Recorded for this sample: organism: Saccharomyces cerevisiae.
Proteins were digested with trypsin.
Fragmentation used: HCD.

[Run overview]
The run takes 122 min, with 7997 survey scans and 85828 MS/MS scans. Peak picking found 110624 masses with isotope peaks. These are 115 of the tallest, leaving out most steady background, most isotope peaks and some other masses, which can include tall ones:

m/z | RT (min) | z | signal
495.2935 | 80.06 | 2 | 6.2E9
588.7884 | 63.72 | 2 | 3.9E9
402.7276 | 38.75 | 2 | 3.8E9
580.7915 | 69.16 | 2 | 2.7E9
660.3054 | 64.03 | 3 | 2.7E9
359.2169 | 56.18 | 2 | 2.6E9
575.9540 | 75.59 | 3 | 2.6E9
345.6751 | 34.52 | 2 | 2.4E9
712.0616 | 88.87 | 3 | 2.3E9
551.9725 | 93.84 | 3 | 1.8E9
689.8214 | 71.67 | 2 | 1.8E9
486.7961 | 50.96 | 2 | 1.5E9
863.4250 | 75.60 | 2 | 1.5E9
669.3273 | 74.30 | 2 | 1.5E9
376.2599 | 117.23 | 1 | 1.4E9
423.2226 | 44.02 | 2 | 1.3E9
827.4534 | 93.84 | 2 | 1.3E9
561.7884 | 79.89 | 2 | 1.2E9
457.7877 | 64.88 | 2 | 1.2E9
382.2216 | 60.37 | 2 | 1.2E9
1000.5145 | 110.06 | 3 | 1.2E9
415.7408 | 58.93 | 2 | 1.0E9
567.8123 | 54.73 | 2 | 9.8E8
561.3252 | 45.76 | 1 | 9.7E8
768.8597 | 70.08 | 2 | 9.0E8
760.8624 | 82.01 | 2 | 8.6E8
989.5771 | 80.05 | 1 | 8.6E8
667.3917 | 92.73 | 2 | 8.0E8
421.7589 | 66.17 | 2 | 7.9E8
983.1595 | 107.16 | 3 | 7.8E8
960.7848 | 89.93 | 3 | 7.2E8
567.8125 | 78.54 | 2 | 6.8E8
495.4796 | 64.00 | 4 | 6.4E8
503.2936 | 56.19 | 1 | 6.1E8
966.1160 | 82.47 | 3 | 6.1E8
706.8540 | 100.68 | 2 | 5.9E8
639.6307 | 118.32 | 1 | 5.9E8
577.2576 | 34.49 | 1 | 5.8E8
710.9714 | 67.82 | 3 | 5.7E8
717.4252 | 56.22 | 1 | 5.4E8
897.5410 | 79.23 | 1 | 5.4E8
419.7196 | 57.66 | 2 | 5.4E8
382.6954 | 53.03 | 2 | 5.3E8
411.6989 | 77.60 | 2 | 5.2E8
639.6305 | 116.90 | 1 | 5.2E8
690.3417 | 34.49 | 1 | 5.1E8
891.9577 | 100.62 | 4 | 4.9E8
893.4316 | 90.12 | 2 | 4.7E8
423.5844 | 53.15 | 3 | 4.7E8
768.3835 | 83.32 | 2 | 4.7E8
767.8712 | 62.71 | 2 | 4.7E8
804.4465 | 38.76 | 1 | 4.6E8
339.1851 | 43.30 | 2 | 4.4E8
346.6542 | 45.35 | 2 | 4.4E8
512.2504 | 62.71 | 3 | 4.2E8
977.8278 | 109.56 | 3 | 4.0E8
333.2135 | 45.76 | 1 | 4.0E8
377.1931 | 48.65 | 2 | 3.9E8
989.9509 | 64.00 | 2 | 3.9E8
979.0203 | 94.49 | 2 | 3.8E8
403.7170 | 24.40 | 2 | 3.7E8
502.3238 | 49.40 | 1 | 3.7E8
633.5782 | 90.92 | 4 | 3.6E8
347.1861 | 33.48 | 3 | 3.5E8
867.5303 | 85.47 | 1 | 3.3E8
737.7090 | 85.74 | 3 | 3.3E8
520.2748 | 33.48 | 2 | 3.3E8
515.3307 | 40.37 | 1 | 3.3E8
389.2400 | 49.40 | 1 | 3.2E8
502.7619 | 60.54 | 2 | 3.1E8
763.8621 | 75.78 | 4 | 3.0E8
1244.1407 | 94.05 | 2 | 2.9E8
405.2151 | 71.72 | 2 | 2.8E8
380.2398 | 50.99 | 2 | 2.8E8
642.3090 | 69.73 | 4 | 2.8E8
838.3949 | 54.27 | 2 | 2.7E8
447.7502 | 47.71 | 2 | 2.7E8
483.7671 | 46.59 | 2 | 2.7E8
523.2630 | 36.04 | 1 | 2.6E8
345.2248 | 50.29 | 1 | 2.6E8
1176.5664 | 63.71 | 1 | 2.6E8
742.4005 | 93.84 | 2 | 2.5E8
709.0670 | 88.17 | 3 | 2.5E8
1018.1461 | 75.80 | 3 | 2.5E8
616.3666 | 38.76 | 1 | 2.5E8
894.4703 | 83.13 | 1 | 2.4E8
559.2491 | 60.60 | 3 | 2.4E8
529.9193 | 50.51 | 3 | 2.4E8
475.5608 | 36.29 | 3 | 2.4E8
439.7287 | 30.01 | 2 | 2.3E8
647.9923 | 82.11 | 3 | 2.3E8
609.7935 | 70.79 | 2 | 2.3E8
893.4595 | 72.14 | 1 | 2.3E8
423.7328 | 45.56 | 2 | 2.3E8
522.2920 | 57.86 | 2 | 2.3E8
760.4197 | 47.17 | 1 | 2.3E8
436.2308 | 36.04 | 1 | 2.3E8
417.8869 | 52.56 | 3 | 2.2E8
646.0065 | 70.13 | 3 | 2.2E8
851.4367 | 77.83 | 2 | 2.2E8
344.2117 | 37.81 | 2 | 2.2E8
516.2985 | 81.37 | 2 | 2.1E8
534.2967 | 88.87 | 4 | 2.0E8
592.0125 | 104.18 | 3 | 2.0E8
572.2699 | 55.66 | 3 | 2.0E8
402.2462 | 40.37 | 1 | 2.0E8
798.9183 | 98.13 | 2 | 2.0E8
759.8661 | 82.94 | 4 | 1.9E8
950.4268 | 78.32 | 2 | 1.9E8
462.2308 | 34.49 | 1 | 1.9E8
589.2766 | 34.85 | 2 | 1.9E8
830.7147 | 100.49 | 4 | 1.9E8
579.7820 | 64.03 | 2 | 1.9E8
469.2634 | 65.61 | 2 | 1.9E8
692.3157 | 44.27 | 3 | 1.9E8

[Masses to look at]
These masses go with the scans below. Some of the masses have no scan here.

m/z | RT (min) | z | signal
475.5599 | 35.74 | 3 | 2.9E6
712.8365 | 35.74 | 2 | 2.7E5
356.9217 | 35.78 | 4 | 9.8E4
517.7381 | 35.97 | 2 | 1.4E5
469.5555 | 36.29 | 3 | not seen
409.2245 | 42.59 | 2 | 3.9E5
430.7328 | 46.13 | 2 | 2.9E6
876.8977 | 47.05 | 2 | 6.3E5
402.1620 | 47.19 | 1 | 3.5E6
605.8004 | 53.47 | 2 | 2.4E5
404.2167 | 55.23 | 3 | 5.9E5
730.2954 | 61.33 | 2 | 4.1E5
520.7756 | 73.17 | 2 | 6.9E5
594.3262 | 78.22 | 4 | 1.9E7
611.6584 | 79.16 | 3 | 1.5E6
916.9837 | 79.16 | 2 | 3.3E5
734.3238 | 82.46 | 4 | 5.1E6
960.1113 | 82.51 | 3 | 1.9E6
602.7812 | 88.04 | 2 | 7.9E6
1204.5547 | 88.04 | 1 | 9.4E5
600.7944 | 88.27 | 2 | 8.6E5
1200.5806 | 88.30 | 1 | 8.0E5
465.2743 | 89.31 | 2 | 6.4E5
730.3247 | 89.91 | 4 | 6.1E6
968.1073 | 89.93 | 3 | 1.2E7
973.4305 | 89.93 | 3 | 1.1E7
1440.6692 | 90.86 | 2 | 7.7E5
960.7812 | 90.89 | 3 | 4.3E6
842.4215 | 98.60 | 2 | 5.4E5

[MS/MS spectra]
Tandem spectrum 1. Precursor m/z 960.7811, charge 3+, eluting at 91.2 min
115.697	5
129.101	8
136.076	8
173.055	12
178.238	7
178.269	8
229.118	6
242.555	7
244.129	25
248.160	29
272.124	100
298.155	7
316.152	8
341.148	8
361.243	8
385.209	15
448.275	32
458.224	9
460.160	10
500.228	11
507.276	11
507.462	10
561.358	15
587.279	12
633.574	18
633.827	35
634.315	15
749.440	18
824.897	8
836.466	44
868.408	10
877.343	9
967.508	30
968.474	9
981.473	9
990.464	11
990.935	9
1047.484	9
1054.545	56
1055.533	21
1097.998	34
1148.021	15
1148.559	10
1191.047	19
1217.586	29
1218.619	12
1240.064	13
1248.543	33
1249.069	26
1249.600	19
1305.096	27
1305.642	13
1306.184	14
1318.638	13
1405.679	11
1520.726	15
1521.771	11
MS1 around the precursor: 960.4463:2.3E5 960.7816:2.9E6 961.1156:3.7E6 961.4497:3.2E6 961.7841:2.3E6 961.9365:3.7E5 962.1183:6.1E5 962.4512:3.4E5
Peak annotations:
mz,ion
248.16,y_2
361.24,y_3
448.28,y_4
561.36,y_5
749.44,y_7
836.47,y_8
967.51,y_9
1054.55,y_10
1217.59,y_11
1318.64,y_12
1405.68,y_13
1520.73,y_14
824.90,y_15++
868.41,y_16++
1047.48,y_19++
1098.00,y_20++
1191.05,y_22++
1248.54,y_23++
1305.10,y_24++
173.06,b_2
272.12,b_3
385.21,b_4
500.23,b_5
587.28,b_6
129.10,y_1-H2O
981.47,y_18-NH3++
1240.06,y_23-NH3++
244.13,a_3
229.12,int. LD
136.08,immonium Y
Peptide: DGVLDSVTDQDSKDSTYSMSSTLSLTK - secure, 99%

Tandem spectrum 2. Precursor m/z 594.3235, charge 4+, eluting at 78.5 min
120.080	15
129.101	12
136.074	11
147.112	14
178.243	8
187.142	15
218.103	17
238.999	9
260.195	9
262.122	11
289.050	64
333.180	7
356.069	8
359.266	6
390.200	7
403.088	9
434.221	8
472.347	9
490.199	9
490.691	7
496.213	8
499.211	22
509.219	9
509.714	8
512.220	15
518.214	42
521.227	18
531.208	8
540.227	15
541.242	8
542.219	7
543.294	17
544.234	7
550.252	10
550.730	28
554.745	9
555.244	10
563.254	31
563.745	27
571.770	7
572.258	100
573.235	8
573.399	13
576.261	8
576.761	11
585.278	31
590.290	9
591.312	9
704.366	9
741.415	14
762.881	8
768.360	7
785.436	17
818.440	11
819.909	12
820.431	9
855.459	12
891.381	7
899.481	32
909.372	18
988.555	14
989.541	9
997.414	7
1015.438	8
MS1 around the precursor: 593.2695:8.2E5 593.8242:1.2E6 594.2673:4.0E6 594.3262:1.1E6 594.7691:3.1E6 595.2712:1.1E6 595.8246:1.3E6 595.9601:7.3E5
Peak annotations:
mz,ion
147.11,y_1
260.20,y_2
359.27,y_3
472.35,y_4
573.40,y_5
762.88,b_13++
819.91,b_14++
129.10,y_1-H2O
187.14,a_2
136.07,immonium Y
Peptide: TIHLTKPTKEEMDNYTLVLK - probable, 90%

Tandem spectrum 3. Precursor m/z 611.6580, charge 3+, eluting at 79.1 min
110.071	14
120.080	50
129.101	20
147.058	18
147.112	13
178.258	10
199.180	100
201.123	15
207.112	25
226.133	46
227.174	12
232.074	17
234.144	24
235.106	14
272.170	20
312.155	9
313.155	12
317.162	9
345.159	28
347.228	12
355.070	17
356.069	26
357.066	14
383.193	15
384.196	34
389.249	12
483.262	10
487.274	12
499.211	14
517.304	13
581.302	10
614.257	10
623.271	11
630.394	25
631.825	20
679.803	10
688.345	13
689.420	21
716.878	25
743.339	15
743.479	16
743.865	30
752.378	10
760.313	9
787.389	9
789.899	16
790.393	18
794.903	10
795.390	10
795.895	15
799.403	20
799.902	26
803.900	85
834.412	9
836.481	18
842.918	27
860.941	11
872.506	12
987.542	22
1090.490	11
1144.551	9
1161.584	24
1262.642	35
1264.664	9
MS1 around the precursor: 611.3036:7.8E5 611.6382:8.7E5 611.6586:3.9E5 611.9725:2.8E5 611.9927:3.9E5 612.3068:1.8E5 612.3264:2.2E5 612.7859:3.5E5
Peak annotations:
mz,ion
147.11,y_1
389.25,y_3
517.30,y_4
630.39,y_5
743.48,y_6
872.51,y_7
987.54,y_8
1161.58,y_9
581.30,y_9++
1262.64,y_10
631.83,y_10++
716.88,y_12++
803.90,y_13++
227.17,b_2
1090.49,b_9
129.10,y_1-H2O
1144.55,y_9-NH3
794.90,y_13-H2O++
795.39,y_13-NH3++
199.18,a_2
345.16,int. IC[+71.0371]G
795.90,y_13-NH3++ M+1
Peptide: LIC[+71.0371]GITC[+71.0371]DELLQNKK - probable, 90%

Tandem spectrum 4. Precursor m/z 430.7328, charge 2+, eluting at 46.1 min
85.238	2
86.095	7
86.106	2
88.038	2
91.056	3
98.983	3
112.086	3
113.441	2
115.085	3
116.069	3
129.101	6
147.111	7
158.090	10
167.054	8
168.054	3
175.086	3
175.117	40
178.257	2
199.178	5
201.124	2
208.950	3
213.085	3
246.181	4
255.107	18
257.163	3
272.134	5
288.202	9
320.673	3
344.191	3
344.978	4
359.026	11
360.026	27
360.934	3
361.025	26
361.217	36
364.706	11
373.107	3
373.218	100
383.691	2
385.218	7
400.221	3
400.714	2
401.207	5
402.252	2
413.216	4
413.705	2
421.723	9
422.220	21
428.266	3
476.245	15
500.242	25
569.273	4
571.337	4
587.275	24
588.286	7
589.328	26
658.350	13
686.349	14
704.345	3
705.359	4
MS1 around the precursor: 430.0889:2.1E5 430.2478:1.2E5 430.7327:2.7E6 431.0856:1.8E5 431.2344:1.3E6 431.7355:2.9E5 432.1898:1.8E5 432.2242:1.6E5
Peak annotations:
mz,ion
175.12,y_1
361.22,y_3
476.25,y_4
589.33,y_5
373.22,y_6++
272.13,b_2
385.22,b_3
500.24,b_4
587.28,b_5
686.35,b_6
158.09,y_1-NH3
257.16,y_2-NH3
344.19,y_3-NH3
364.71,y_6-NH3++
255.11,b_2-NH3
88.04,a_1
658.35,a_6
421.72,p-H2O++
422.22,p-NH3++
86.10,immonium L/I
112.09,immonium R-NH3
Peptide: DRLDSVR - secure, 99%

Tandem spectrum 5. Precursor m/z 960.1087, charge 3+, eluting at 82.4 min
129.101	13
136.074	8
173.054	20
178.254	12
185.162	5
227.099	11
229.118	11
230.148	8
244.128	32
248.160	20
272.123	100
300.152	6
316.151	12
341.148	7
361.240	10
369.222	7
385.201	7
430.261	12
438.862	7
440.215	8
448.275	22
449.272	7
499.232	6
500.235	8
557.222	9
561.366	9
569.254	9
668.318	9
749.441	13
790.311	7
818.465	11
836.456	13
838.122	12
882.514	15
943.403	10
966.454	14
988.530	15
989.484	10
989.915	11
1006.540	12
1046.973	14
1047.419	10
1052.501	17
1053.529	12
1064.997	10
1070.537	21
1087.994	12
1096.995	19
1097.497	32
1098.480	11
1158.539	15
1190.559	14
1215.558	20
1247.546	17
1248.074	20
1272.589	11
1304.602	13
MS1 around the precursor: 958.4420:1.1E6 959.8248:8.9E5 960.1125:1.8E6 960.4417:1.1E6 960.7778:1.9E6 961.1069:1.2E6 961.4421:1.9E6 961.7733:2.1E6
Peak annotations:
mz,ion
248.16,y_2
361.24,y_3
448.28,y_4
561.37,y_5
749.44,y_7
1070.54,y_10
1097.00,y_20++
1247.55,y_23++
173.05,b_2
272.12,b_3
385.20,b_4
500.24,b_5
129.10,y_1-H2O
230.15,y_2-H2O
430.26,y_4-H2O
818.47,y_8-H2O
1006.54,y_10-CH4SO
1053.53,y_10-NH3
1046.97,y_19-NH3++
1065.00,y_20-CH4SO++
1087.99,y_20-H2O++
1215.56,y_23-CH4SO++
569.25,b_6-H2O
668.32,b_7-H2O
244.13,a_3
229.12,int. LD
316.15,int. LDS
136.07,immonium Y
1097.50,y_20++ M+1
Peptide: DGVLDSVT(-18.01)DQDSKDSTYSM(+15.99)SSTLSLTK - outside chance, 5% or DGVLDSVTDQDSKDST(-18.01)YSM(+15.99)SSTLSLTK - outside chance, 5% or DGVLDSVTDQDS(-18.01)KDSTYSM(+15.99)SSTLSLTK - outside chance, 5% or DGVLDSVTDQDSKDS(-18.01)TYSM(+15.99)SSTLSLTK - outside chance, 5% or something else - favoured, 80%
The peaks do not settle the modification site.

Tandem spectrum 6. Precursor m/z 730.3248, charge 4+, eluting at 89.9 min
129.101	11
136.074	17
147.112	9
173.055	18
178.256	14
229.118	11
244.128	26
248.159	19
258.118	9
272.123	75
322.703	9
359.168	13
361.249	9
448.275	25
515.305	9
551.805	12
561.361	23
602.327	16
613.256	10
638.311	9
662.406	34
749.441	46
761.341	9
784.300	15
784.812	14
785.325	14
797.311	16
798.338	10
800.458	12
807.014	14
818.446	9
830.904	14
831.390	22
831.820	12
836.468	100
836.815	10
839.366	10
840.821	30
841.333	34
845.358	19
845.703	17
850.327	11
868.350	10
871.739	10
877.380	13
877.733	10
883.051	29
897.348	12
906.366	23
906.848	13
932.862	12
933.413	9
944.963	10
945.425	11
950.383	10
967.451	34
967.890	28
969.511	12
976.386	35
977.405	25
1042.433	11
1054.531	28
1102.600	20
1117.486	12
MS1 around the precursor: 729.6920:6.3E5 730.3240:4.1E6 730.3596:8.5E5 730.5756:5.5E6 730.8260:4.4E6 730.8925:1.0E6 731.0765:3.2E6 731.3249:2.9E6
Compared with scan 1, this peptide measures about 37.95 Da heavier. Recurring here: that scan's b_2, b_3, y_2, y_4, y_5, y_7, y_8 and y_10.
Peak annotations:
mz,ion
147.11,y_1
248.16,y_2
448.28,y_4
561.36,y_5
662.41,y_6
749.44,y_7
836.47,y_8
1054.53,y_10
807.01,y_22+++
845.36,y_23+++
883.05,y_24+++
173.06,b_2
272.12,b_3
932.86,b_17++
976.39,b_18++
129.10,y_1-H2O
322.70,y_6-H2O++
244.13,a_3
229.12,int. LD
136.07,immonium Y
Peptide: DGVLDSVTDQDSKDSTYSMSSTLSLTK with a calcium ion in place of two protons (+37.947 Da) (unlocalised) - probable, 90%

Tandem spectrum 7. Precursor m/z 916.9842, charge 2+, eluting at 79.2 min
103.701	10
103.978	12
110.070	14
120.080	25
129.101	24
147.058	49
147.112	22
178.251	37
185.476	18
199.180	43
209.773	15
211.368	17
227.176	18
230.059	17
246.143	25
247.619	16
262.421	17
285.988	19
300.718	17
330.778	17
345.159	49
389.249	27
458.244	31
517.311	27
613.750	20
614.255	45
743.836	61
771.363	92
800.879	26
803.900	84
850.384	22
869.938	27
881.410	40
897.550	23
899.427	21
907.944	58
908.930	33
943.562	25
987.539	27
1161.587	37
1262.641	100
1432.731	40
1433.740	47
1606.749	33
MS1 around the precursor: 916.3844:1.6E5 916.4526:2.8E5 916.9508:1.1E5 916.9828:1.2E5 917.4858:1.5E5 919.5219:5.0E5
The same neutral mass as scan 3, at another charge and at about the same time. The peaks in common include scan 3's b_2, y_1, y_3, y_4, y_8, y_9, y_10 and y_13++.
Peak annotations:
mz,ion
147.11,y_1
389.25,y_3
517.31,y_4
987.54,y_8
1161.59,y_9
1262.64,y_10
1432.73,y_12
803.90,y_13++
227.18,b_2
458.24,b_4
129.10,y_1-H2O
199.18,a_2
345.16,int. IC[+71.0371]G
1433.74,y_12 M+1
Peptide: LIC[+71.0371]GITC[+71.0371]DELLQNKK - probable, 90%

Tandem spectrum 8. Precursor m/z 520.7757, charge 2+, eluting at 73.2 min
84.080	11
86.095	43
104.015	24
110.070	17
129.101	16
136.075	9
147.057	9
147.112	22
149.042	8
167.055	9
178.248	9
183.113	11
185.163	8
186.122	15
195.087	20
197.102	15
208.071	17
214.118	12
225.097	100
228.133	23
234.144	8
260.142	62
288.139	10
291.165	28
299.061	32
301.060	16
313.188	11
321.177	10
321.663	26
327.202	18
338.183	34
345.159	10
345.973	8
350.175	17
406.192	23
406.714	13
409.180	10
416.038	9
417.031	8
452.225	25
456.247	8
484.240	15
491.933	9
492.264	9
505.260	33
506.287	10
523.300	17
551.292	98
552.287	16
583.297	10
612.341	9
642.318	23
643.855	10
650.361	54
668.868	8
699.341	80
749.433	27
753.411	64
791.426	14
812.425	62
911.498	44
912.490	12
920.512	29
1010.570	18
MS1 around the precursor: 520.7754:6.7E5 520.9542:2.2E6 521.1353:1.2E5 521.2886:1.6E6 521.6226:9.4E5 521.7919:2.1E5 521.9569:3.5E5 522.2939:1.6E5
Peak annotations:
mz,ion
147.11,y_1
234.14,y_2
321.18,y_3
484.24,y_4
753.41,y_7
288.14,b_2
345.16,b_3
129.10,y_1-H2O
147.06,a_1
260.14,a_2
84.08,immonium K-NH3
86.10,immonium L/I
136.08,immonium Y
Peptide: C[+71.0371]LGLVYSSK - probable, 90%

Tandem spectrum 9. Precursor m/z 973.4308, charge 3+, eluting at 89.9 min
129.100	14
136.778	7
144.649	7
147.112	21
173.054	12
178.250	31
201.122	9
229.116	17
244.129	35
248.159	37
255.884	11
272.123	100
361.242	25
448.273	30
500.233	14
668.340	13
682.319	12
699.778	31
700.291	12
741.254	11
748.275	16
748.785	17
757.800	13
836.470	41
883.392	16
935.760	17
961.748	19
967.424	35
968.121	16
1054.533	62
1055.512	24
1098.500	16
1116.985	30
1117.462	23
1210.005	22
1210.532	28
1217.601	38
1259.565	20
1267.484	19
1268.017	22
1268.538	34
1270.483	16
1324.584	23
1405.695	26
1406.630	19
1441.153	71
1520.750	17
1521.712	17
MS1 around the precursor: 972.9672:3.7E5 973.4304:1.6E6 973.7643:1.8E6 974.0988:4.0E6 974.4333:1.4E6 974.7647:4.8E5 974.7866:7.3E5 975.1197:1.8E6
Same neutral mass as scan 6, at another charge and at about the same time. A modification may sit on another residue here, which would move the fragments between the two sites. The peaks in common include scan 6's b_2, b_3, y_1, y_2, y_4, y_8 and y_10.
Peak annotations:
mz,ion
147.11,y_1
248.16,y_2
361.24,y_3
448.27,y_4
836.47,y_8
1054.53,y_10
1217.60,y_11
1405.70,y_13
1116.99,y_20++
1210.01,y_22++
173.05,b_2
272.12,b_3
500.23,b_5
1270.48,b_12
699.78,b_13++
129.10,y_1-H2O
748.79,b_14-NH3++
244.13,a_3
967.42,p-H2O+++
201.12,int. VT
229.12,int. LD
Peptide: DGVLDSVTDQDSKDSTYSMSSTLSLTK with a calcium ion in place of two protons (+37.947 Da); the site is not settled - probable, 90%

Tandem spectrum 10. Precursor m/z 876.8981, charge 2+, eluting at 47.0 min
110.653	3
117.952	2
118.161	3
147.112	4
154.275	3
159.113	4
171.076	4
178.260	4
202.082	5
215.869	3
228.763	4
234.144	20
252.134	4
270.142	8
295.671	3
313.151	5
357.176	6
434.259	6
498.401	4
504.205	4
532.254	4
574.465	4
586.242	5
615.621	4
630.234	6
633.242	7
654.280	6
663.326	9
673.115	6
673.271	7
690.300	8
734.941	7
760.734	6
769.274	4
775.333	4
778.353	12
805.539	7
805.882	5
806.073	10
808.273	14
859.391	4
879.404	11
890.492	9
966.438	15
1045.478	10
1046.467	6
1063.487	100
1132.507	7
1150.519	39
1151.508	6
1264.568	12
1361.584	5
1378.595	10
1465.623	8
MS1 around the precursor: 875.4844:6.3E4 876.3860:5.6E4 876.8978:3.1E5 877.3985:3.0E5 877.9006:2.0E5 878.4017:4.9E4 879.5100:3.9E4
Peak annotations:
mz,ion
147.11,y_1
234.14,y_2
434.26,y_4
663.33,y_6
778.35,y_7
879.40,y_8
966.44,y_9
1063.49,y_10
532.25,y_10++
1150.52,y_11
1264.57,y_12
1378.60,y_13
1465.62,y_14
690.30,b_7
1045.48,y_10-H2O
1046.47,y_10-NH3
1132.51,y_11-H2O
1361.58,y_13-NH3
775.33,y_15-NH3++
270.14,b_3-H2O
357.18,b_4-H2O
586.24,b_6-NH3
673.27,b_7-NH3
159.11,a_2
202.08,int. SN
630.23,int. PSTDND
Peptide: VSTSNNSPSTDNDSISK - secure, 99%

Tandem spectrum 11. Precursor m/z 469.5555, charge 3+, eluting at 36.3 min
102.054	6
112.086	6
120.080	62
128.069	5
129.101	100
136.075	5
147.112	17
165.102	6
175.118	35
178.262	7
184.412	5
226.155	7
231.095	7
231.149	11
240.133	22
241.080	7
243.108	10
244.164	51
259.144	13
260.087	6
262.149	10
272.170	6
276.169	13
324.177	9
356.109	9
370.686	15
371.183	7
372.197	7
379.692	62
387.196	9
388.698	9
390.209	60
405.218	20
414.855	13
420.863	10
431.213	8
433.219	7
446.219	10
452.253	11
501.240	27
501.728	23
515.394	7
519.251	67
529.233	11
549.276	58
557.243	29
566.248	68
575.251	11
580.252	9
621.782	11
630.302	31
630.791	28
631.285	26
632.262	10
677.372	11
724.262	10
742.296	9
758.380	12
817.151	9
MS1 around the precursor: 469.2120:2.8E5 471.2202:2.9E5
Peak annotations: none made
Peptide: no peptide assigned

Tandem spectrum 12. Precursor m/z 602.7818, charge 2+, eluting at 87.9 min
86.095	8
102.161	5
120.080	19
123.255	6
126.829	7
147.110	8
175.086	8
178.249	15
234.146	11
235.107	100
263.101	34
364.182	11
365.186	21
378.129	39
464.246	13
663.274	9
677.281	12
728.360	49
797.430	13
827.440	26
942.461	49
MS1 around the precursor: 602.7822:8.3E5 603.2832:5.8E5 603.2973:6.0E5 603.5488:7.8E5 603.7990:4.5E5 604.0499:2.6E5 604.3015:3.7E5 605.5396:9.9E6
Peak annotations:
mz,ion
147.11,y_1
234.15,y_2
365.19,y_3
464.25,y_4
728.36,y_6
827.44,y_7
942.46,y_8
263.10,b_2
378.13,b_3
235.11,a_2
120.08,immonium F
Peptide: DFDVTYVMSK - secure, 99%

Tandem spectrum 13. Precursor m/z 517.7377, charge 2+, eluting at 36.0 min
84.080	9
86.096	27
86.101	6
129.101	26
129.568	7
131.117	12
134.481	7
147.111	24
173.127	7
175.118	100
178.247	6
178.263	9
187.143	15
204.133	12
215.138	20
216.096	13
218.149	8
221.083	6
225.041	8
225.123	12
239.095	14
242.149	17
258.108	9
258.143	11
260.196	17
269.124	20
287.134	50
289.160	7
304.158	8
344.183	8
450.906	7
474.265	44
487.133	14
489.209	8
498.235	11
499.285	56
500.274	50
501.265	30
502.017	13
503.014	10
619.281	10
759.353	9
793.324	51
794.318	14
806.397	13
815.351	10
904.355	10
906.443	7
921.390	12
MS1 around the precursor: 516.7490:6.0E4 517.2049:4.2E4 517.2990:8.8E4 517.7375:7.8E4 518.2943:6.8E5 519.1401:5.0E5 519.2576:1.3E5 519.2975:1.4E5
Peak annotations:
mz,ion
175.12,y_1
289.16,y_2
619.28,y_5
793.32,y_6
921.39,y_7
242.15,b_2
904.36,y_7-NH3
225.12,b_2-NH3
86.10,immonium L/I
Peptide: LQC[+71.0371]SNENR - probable, 90%

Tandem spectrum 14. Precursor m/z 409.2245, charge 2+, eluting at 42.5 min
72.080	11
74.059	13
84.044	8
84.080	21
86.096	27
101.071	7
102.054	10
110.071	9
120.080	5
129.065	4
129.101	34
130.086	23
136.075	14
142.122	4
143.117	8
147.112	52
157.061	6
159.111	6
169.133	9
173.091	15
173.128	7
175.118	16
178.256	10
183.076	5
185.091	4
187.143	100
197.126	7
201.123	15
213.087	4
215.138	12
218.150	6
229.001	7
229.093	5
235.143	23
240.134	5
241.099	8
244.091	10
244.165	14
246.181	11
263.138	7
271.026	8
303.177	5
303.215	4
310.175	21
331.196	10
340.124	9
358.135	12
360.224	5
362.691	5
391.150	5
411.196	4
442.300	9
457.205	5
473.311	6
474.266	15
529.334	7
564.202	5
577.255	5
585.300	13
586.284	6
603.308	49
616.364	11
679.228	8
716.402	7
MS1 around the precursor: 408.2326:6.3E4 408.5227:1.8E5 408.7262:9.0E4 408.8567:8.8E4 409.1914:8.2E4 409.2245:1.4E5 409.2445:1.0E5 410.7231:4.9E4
Peak annotations:
mz,ion
147.11,y_1
246.18,y_2
360.22,y_3
474.27,y_4
603.31,y_5
215.14,b_2
129.10,y_1-H2O
130.09,y_1-NH3
585.30,y_5-H2O
586.28,y_5-NH3
197.13,b_2-H2O
74.06,a_1
187.14,a_2
229.09,int. NN
244.09,int. EN
340.12,int. ENN-H2O
358.14,int. ENN
457.21,int. ENNV
72.08,immonium V
84.04,immonium E-H2O
84.08,immonium K-NH3
86.10,immonium L/I
102.05,immonium E
Peptide: TLENNVK - probable, 95%

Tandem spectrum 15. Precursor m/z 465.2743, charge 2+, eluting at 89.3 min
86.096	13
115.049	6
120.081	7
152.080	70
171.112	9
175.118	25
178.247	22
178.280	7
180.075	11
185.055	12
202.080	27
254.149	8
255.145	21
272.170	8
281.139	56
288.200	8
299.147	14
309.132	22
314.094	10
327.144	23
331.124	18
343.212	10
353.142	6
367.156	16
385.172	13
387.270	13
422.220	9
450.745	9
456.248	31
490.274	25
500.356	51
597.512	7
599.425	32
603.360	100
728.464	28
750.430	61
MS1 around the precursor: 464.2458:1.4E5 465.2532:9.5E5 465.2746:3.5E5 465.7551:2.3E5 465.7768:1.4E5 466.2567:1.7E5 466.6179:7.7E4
Peak annotations:
mz,ion
175.12,y_1
288.20,y_2
387.27,y_3
500.36,y_4
599.43,y_5
728.46,y_6
202.08,b_2
331.12,b_3
185.06,b_2-NH3
314.09,b_3-NH3
86.10,immonium L/I
Peptide: SNEVLVLR - secure, 99%

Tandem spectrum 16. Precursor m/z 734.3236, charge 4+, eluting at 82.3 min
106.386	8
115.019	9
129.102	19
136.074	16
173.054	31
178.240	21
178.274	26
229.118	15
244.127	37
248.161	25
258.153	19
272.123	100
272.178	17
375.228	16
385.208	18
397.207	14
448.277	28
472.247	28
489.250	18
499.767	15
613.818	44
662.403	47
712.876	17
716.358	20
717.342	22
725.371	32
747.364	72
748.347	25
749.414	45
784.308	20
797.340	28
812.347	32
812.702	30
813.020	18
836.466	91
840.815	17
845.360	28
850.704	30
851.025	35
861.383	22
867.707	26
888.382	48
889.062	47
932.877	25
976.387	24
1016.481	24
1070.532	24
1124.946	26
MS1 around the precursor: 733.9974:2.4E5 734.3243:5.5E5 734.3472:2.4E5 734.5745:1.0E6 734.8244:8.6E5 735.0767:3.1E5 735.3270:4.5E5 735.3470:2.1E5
Peak annotations:
mz,ion
248.16,y_2
448.28,y_4
662.40,y_6
375.23,y_7++
836.47,y_8
1070.53,y_10
850.70,y_23+++
888.38,y_24+++
173.05,b_2
272.12,b_3
385.21,b_4
932.88,b_17++
976.39,b_18++
129.10,y_1-H2O
272.18,y_5-H2O++
244.13,a_3
136.07,immonium Y
Peptide: DGVLDSVTDQDSKDSTYSM(+15.99)SSTLSLTK, carrying a calcium ion in place of two protons (+37.947 Da) at an undetermined site - uncertain, 40% or something else - uncertain, 60%

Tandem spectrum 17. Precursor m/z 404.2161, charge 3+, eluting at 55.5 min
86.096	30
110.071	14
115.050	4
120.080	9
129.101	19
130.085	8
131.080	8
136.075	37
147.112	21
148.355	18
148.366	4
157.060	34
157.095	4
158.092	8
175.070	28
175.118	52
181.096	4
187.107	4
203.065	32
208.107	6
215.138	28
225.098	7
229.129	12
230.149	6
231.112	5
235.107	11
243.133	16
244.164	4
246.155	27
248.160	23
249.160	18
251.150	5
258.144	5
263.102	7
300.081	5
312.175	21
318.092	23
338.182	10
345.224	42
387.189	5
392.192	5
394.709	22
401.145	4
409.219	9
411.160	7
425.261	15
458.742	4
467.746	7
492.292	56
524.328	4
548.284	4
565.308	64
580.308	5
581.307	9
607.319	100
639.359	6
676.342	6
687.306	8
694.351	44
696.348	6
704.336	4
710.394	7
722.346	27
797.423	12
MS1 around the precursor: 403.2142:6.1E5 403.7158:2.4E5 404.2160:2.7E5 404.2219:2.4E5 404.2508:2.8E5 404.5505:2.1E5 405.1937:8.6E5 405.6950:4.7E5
Peak annotations:
mz,ion
175.12,y_1
312.18,y_2
425.26,y_3
524.33,y_4
639.36,y_5
710.39,y_6
797.42,y_7
467.75,y_8++
687.31,b_6
158.09,y_1-NH3
458.74,y_8-H2O++
249.16,a_2
338.18,int. IHS
409.22,int. IHSA
411.16,int. HSAD
86.10,immonium L/I
110.07,immonium H
136.08,immonium Y
Peptide: YIHSADVLHR - secure, 99%
Likely co-fragmented peptide: SDDFVAR/2 at m/z 405.19, with b_2 203.07, y_2 246.16, b_3 318.09, y_3 345.22, y_4 492.29, y_5 607.32, y_6 722.35

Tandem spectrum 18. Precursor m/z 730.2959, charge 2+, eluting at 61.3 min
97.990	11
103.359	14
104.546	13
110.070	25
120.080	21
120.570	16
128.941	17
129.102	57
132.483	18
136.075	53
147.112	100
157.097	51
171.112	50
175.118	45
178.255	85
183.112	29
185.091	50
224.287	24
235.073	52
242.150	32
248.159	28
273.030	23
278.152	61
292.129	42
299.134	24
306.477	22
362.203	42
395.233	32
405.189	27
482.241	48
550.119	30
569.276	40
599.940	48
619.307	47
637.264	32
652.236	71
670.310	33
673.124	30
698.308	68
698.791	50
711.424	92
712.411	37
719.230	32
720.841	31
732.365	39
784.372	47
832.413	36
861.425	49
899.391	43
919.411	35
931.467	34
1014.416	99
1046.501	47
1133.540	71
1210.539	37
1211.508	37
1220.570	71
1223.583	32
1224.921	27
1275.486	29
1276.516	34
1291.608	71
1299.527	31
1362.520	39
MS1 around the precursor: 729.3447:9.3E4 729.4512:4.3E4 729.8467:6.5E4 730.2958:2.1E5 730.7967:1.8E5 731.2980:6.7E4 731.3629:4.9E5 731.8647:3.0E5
Peak annotations:
mz,ion
147.11,y_1
278.15,y_2
482.24,y_4
569.28,y_5
670.31,y_6
784.37,y_7
899.39,y_8
1014.42,y_9
1275.49,y_11
1362.52,y_12
185.09,b_2
299.13,b_3
129.10,y_1-H2O
157.10,a_2
292.13,int. SGF
120.08,immonium F
Peptide: PSNM(+15.99)DDNTSGFMK - secure, 99%

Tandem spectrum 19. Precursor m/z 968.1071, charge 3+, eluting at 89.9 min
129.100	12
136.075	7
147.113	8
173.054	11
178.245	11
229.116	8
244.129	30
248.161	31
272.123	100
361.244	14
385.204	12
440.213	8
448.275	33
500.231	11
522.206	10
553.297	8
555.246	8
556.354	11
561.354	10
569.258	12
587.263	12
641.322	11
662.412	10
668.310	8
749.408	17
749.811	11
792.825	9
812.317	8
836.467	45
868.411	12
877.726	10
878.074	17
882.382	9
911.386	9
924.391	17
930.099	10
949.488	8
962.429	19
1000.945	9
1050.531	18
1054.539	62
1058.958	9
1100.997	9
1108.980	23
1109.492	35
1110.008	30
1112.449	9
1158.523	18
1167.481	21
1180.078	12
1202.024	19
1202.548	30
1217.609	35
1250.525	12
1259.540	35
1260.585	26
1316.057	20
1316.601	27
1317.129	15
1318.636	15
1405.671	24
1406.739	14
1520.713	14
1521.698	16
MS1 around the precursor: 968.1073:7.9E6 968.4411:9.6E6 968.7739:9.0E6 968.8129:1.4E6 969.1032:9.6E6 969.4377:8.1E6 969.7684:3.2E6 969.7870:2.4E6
Compared with scan 1, this peptide measures about 21.98 Da heavier. Recurring here: that scan's y_5, y_8, y_10, y_11, y_12, y_13, y_14 and y_16++. Shifted by that mass, divided by the ion's charge: that scan's y_20++ to 1108.98, y_22++ to 1202.02, y_23++ to 1259.54.
Peak annotations:
mz,ion
147.11,y_1
248.16,y_2
361.24,y_3
448.28,y_4
561.35,y_5
662.41,y_6
836.47,y_8
1054.54,y_10
1217.61,y_11
1318.64,y_12
1405.67,y_13
1520.71,y_14
868.41,y_16++
1000.95,y_18++
1108.98,y_20++
1158.52,y_21++
1202.02,y_22++
1259.54,y_23++
877.73,y_24+++
173.05,b_2
272.12,b_3
385.20,b_4
500.23,b_5
587.26,b_6
1167.48,b_11
792.83,b_15++
129.10,y_1-H2O
949.49,y_9-H2O
1250.53,y_23-H2O++
569.26,b_6-H2O
668.31,b_7-H2O
1112.45,b_21-NH3++
244.13,a_3
962.43,p-NH3+++
229.12,int. LD
136.08,immonium Y
Peptide: DGVLDSVTDQDSKDSTYSMSSTLSLTK, carrying a sodium ion in place of a proton (+21.982 Da) at an undetermined site - probable, 90%

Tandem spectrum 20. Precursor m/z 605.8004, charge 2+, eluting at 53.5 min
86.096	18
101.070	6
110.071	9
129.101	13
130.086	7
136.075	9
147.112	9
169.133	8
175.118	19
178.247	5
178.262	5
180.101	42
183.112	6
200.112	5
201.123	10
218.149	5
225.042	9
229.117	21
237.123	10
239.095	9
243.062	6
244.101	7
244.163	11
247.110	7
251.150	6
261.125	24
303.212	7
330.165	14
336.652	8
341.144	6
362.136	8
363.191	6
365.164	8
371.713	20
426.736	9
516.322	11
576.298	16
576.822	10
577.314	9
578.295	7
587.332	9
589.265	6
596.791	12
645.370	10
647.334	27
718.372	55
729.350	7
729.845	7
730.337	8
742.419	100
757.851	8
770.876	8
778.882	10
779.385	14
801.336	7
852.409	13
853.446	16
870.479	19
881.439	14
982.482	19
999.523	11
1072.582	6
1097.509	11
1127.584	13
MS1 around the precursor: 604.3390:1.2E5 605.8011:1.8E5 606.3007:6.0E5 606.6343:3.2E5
Peak annotations:
mz,ion
147.11,y_1
244.16,y_2
576.30,y_6
647.33,y_7
718.37,y_8
881.44,y_9
982.48,y_10
1097.51,y_11
229.12,b_2
330.17,b_3
129.10,y_1-H2O
130.09,y_1-NH3
201.12,a_2
596.79,p-H2O++
86.10,immonium L/I
136.08,immonium Y
Peptide: LDTYAAGSTSPK - secure, 99%

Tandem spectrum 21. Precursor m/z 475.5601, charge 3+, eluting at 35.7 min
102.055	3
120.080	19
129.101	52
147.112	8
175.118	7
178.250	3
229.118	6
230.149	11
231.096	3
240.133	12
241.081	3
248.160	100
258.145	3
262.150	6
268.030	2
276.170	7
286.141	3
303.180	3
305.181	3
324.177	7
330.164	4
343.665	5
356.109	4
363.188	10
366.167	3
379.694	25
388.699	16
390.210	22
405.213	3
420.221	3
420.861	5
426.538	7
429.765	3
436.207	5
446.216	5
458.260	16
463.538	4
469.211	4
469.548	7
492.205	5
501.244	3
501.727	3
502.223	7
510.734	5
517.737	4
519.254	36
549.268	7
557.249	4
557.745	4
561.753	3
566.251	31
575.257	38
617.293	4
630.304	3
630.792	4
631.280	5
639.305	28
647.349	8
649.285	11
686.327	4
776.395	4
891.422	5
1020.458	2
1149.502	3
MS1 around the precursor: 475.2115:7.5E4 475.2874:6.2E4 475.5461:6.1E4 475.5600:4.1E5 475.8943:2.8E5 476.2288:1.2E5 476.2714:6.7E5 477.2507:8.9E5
Peak annotations:
mz,ion
175.12,y_1
303.18,y_2
390.21,y_3
519.25,y_4
647.35,y_5
324.18,y_5++
776.40,y_6
388.70,y_6++
891.42,y_7
446.22,y_7++
1020.46,y_8
510.73,y_8++
1149.50,y_9
575.26,y_9++
639.31,y_10++
426.54,y_10+++
276.17,b_2
405.21,b_3
649.29,b_5
561.75,b_9++
501.24,y_4-H2O
502.22,y_4-NH3
379.69,y_6-H2O++
501.73,y_8-H2O++
566.25,y_9-H2O++
630.30,y_10-H2O++
630.79,y_10-NH3++
631.28,b_5-H2O
230.15,int. KE-CO
240.13,int. KE-H2O
258.15,int. KE
102.06,immonium E
120.08,immonium F
Peptide: FKEEDEKESQR - secure, 99%

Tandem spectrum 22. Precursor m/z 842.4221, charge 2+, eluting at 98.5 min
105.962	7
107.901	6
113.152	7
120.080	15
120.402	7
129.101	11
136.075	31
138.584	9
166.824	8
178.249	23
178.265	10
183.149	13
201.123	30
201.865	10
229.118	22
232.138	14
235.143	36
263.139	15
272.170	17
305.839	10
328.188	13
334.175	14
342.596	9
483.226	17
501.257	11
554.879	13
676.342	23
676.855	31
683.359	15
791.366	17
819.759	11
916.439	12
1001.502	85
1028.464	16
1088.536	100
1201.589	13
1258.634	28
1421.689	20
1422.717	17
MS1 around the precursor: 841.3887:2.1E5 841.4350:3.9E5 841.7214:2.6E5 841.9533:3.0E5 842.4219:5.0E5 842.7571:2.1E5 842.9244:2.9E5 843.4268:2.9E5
Peak annotations:
mz,ion
272.17,y_2
676.34,y_5
791.37,y_6
1001.50,y_8
501.26,y_8++
1088.54,y_9
1258.63,y_11
1421.69,y_12
263.14,b_2
483.23,b_4
235.14,a_2
201.12,int. IS
229.12,int. LD
334.18,int. YGI
120.08,immonium F
136.08,immonium Y
Peptide: YVYGISPLDFEQPR - secure, 99%

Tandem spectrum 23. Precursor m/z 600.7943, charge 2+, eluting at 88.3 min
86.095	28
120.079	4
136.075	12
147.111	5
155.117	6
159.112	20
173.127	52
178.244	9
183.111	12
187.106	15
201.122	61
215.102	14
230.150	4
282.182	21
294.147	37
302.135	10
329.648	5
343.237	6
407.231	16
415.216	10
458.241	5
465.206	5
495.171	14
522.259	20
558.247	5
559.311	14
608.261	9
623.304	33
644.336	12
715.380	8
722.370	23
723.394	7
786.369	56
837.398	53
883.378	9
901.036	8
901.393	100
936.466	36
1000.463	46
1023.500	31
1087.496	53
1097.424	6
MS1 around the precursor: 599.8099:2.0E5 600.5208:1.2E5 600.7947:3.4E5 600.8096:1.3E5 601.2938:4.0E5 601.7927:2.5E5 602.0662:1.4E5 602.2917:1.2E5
Peak annotations:
mz,ion
147.11,y_1
294.15,y_2
407.23,y_3
522.26,y_4
623.30,y_5
786.37,y_6
901.39,y_7
1000.46,y_8
1087.50,y_9
201.12,b_2
415.22,b_4
230.15,y_2-CH4SO
559.31,y_5-CH4SO
722.37,y_6-CH4SO
837.40,y_7-CH4SO
883.38,y_7-H2O
936.47,y_8-CH4SO
1023.50,y_9-CH4SO
183.11,b_2-H2O
282.18,b_3-H2O
173.13,a_2
159.11,int. SV-CO
187.11,int. SV
215.10,int. VD
302.14,int. SVD
495.17,int. DYTD
86.10,immonium L/I
136.08,immonium Y
Peptide: LSVDYTDIM(+15.99)K - secure, 99%

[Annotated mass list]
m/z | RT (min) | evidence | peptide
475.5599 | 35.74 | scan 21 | FKEEDEKESQR
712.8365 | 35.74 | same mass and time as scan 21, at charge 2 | FKEEDEKESQR
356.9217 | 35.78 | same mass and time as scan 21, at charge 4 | FKEEDEKESQR
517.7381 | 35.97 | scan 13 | LQC[+71.0371]SNENR
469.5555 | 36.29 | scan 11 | unassigned
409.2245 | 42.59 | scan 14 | TLENNVK
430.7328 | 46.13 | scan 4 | DRLDSVR
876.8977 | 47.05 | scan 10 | VSTSNNSPSTDNDSISK
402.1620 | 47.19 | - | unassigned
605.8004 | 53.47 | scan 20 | LDTYAAGSTSPK
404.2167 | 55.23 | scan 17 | YIHSADVLHR
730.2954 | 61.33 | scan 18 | PSNM(+15.99)DDNTSGFMK
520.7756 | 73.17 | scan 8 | C[+71.0371]LGLVYSSK
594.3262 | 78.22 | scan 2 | TIHLTKPTKEEMDNYTLVLK
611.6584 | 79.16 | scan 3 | LIC[+71.0371]GITC[+71.0371]DELLQNKK
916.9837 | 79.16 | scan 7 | LIC[+71.0371]GITC[+71.0371]DELLQNKK
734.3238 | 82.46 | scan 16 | DGVLDSVTDQDSKDSTYSM(+15.99)SSTLSLTK with a calcium ion in place of two protons (+37.947 Da); the site is not settled (only a guess)
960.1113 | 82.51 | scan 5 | DGVLDSVT(-18.01)DQDSKDSTYSM(+15.99)SSTLSLTK (only a guess)
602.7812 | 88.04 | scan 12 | DFDVTYVMSK
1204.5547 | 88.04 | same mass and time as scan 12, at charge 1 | DFDVTYVMSK
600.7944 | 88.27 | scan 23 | LSVDYTDIM(+15.99)K
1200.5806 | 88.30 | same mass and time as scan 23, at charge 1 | LSVDYTDIM(+15.99)K
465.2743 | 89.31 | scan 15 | SNEVLVLR
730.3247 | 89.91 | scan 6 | DGVLDSVTDQDSKDSTYSMSSTLSLTK with a calcium ion in place of two protons (+37.947 Da) (unlocalised)
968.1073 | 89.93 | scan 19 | DGVLDSVTDQDSKDSTYSMSSTLSLTK and a sodium ion in place of a proton (+21.982 Da), position not fixed by the fragments
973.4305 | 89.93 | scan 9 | DGVLDSVTDQDSKDSTYSMSSTLSLTK plus a calcium ion in place of two protons (+37.947 Da), site not determined
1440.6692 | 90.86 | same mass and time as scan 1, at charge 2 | DGVLDSVTDQDSKDSTYSMSSTLSLTK
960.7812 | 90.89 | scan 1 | DGVLDSVTDQDSKDSTYSMSSTLSLTK
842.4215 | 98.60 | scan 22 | YVYGISPLDFEQPR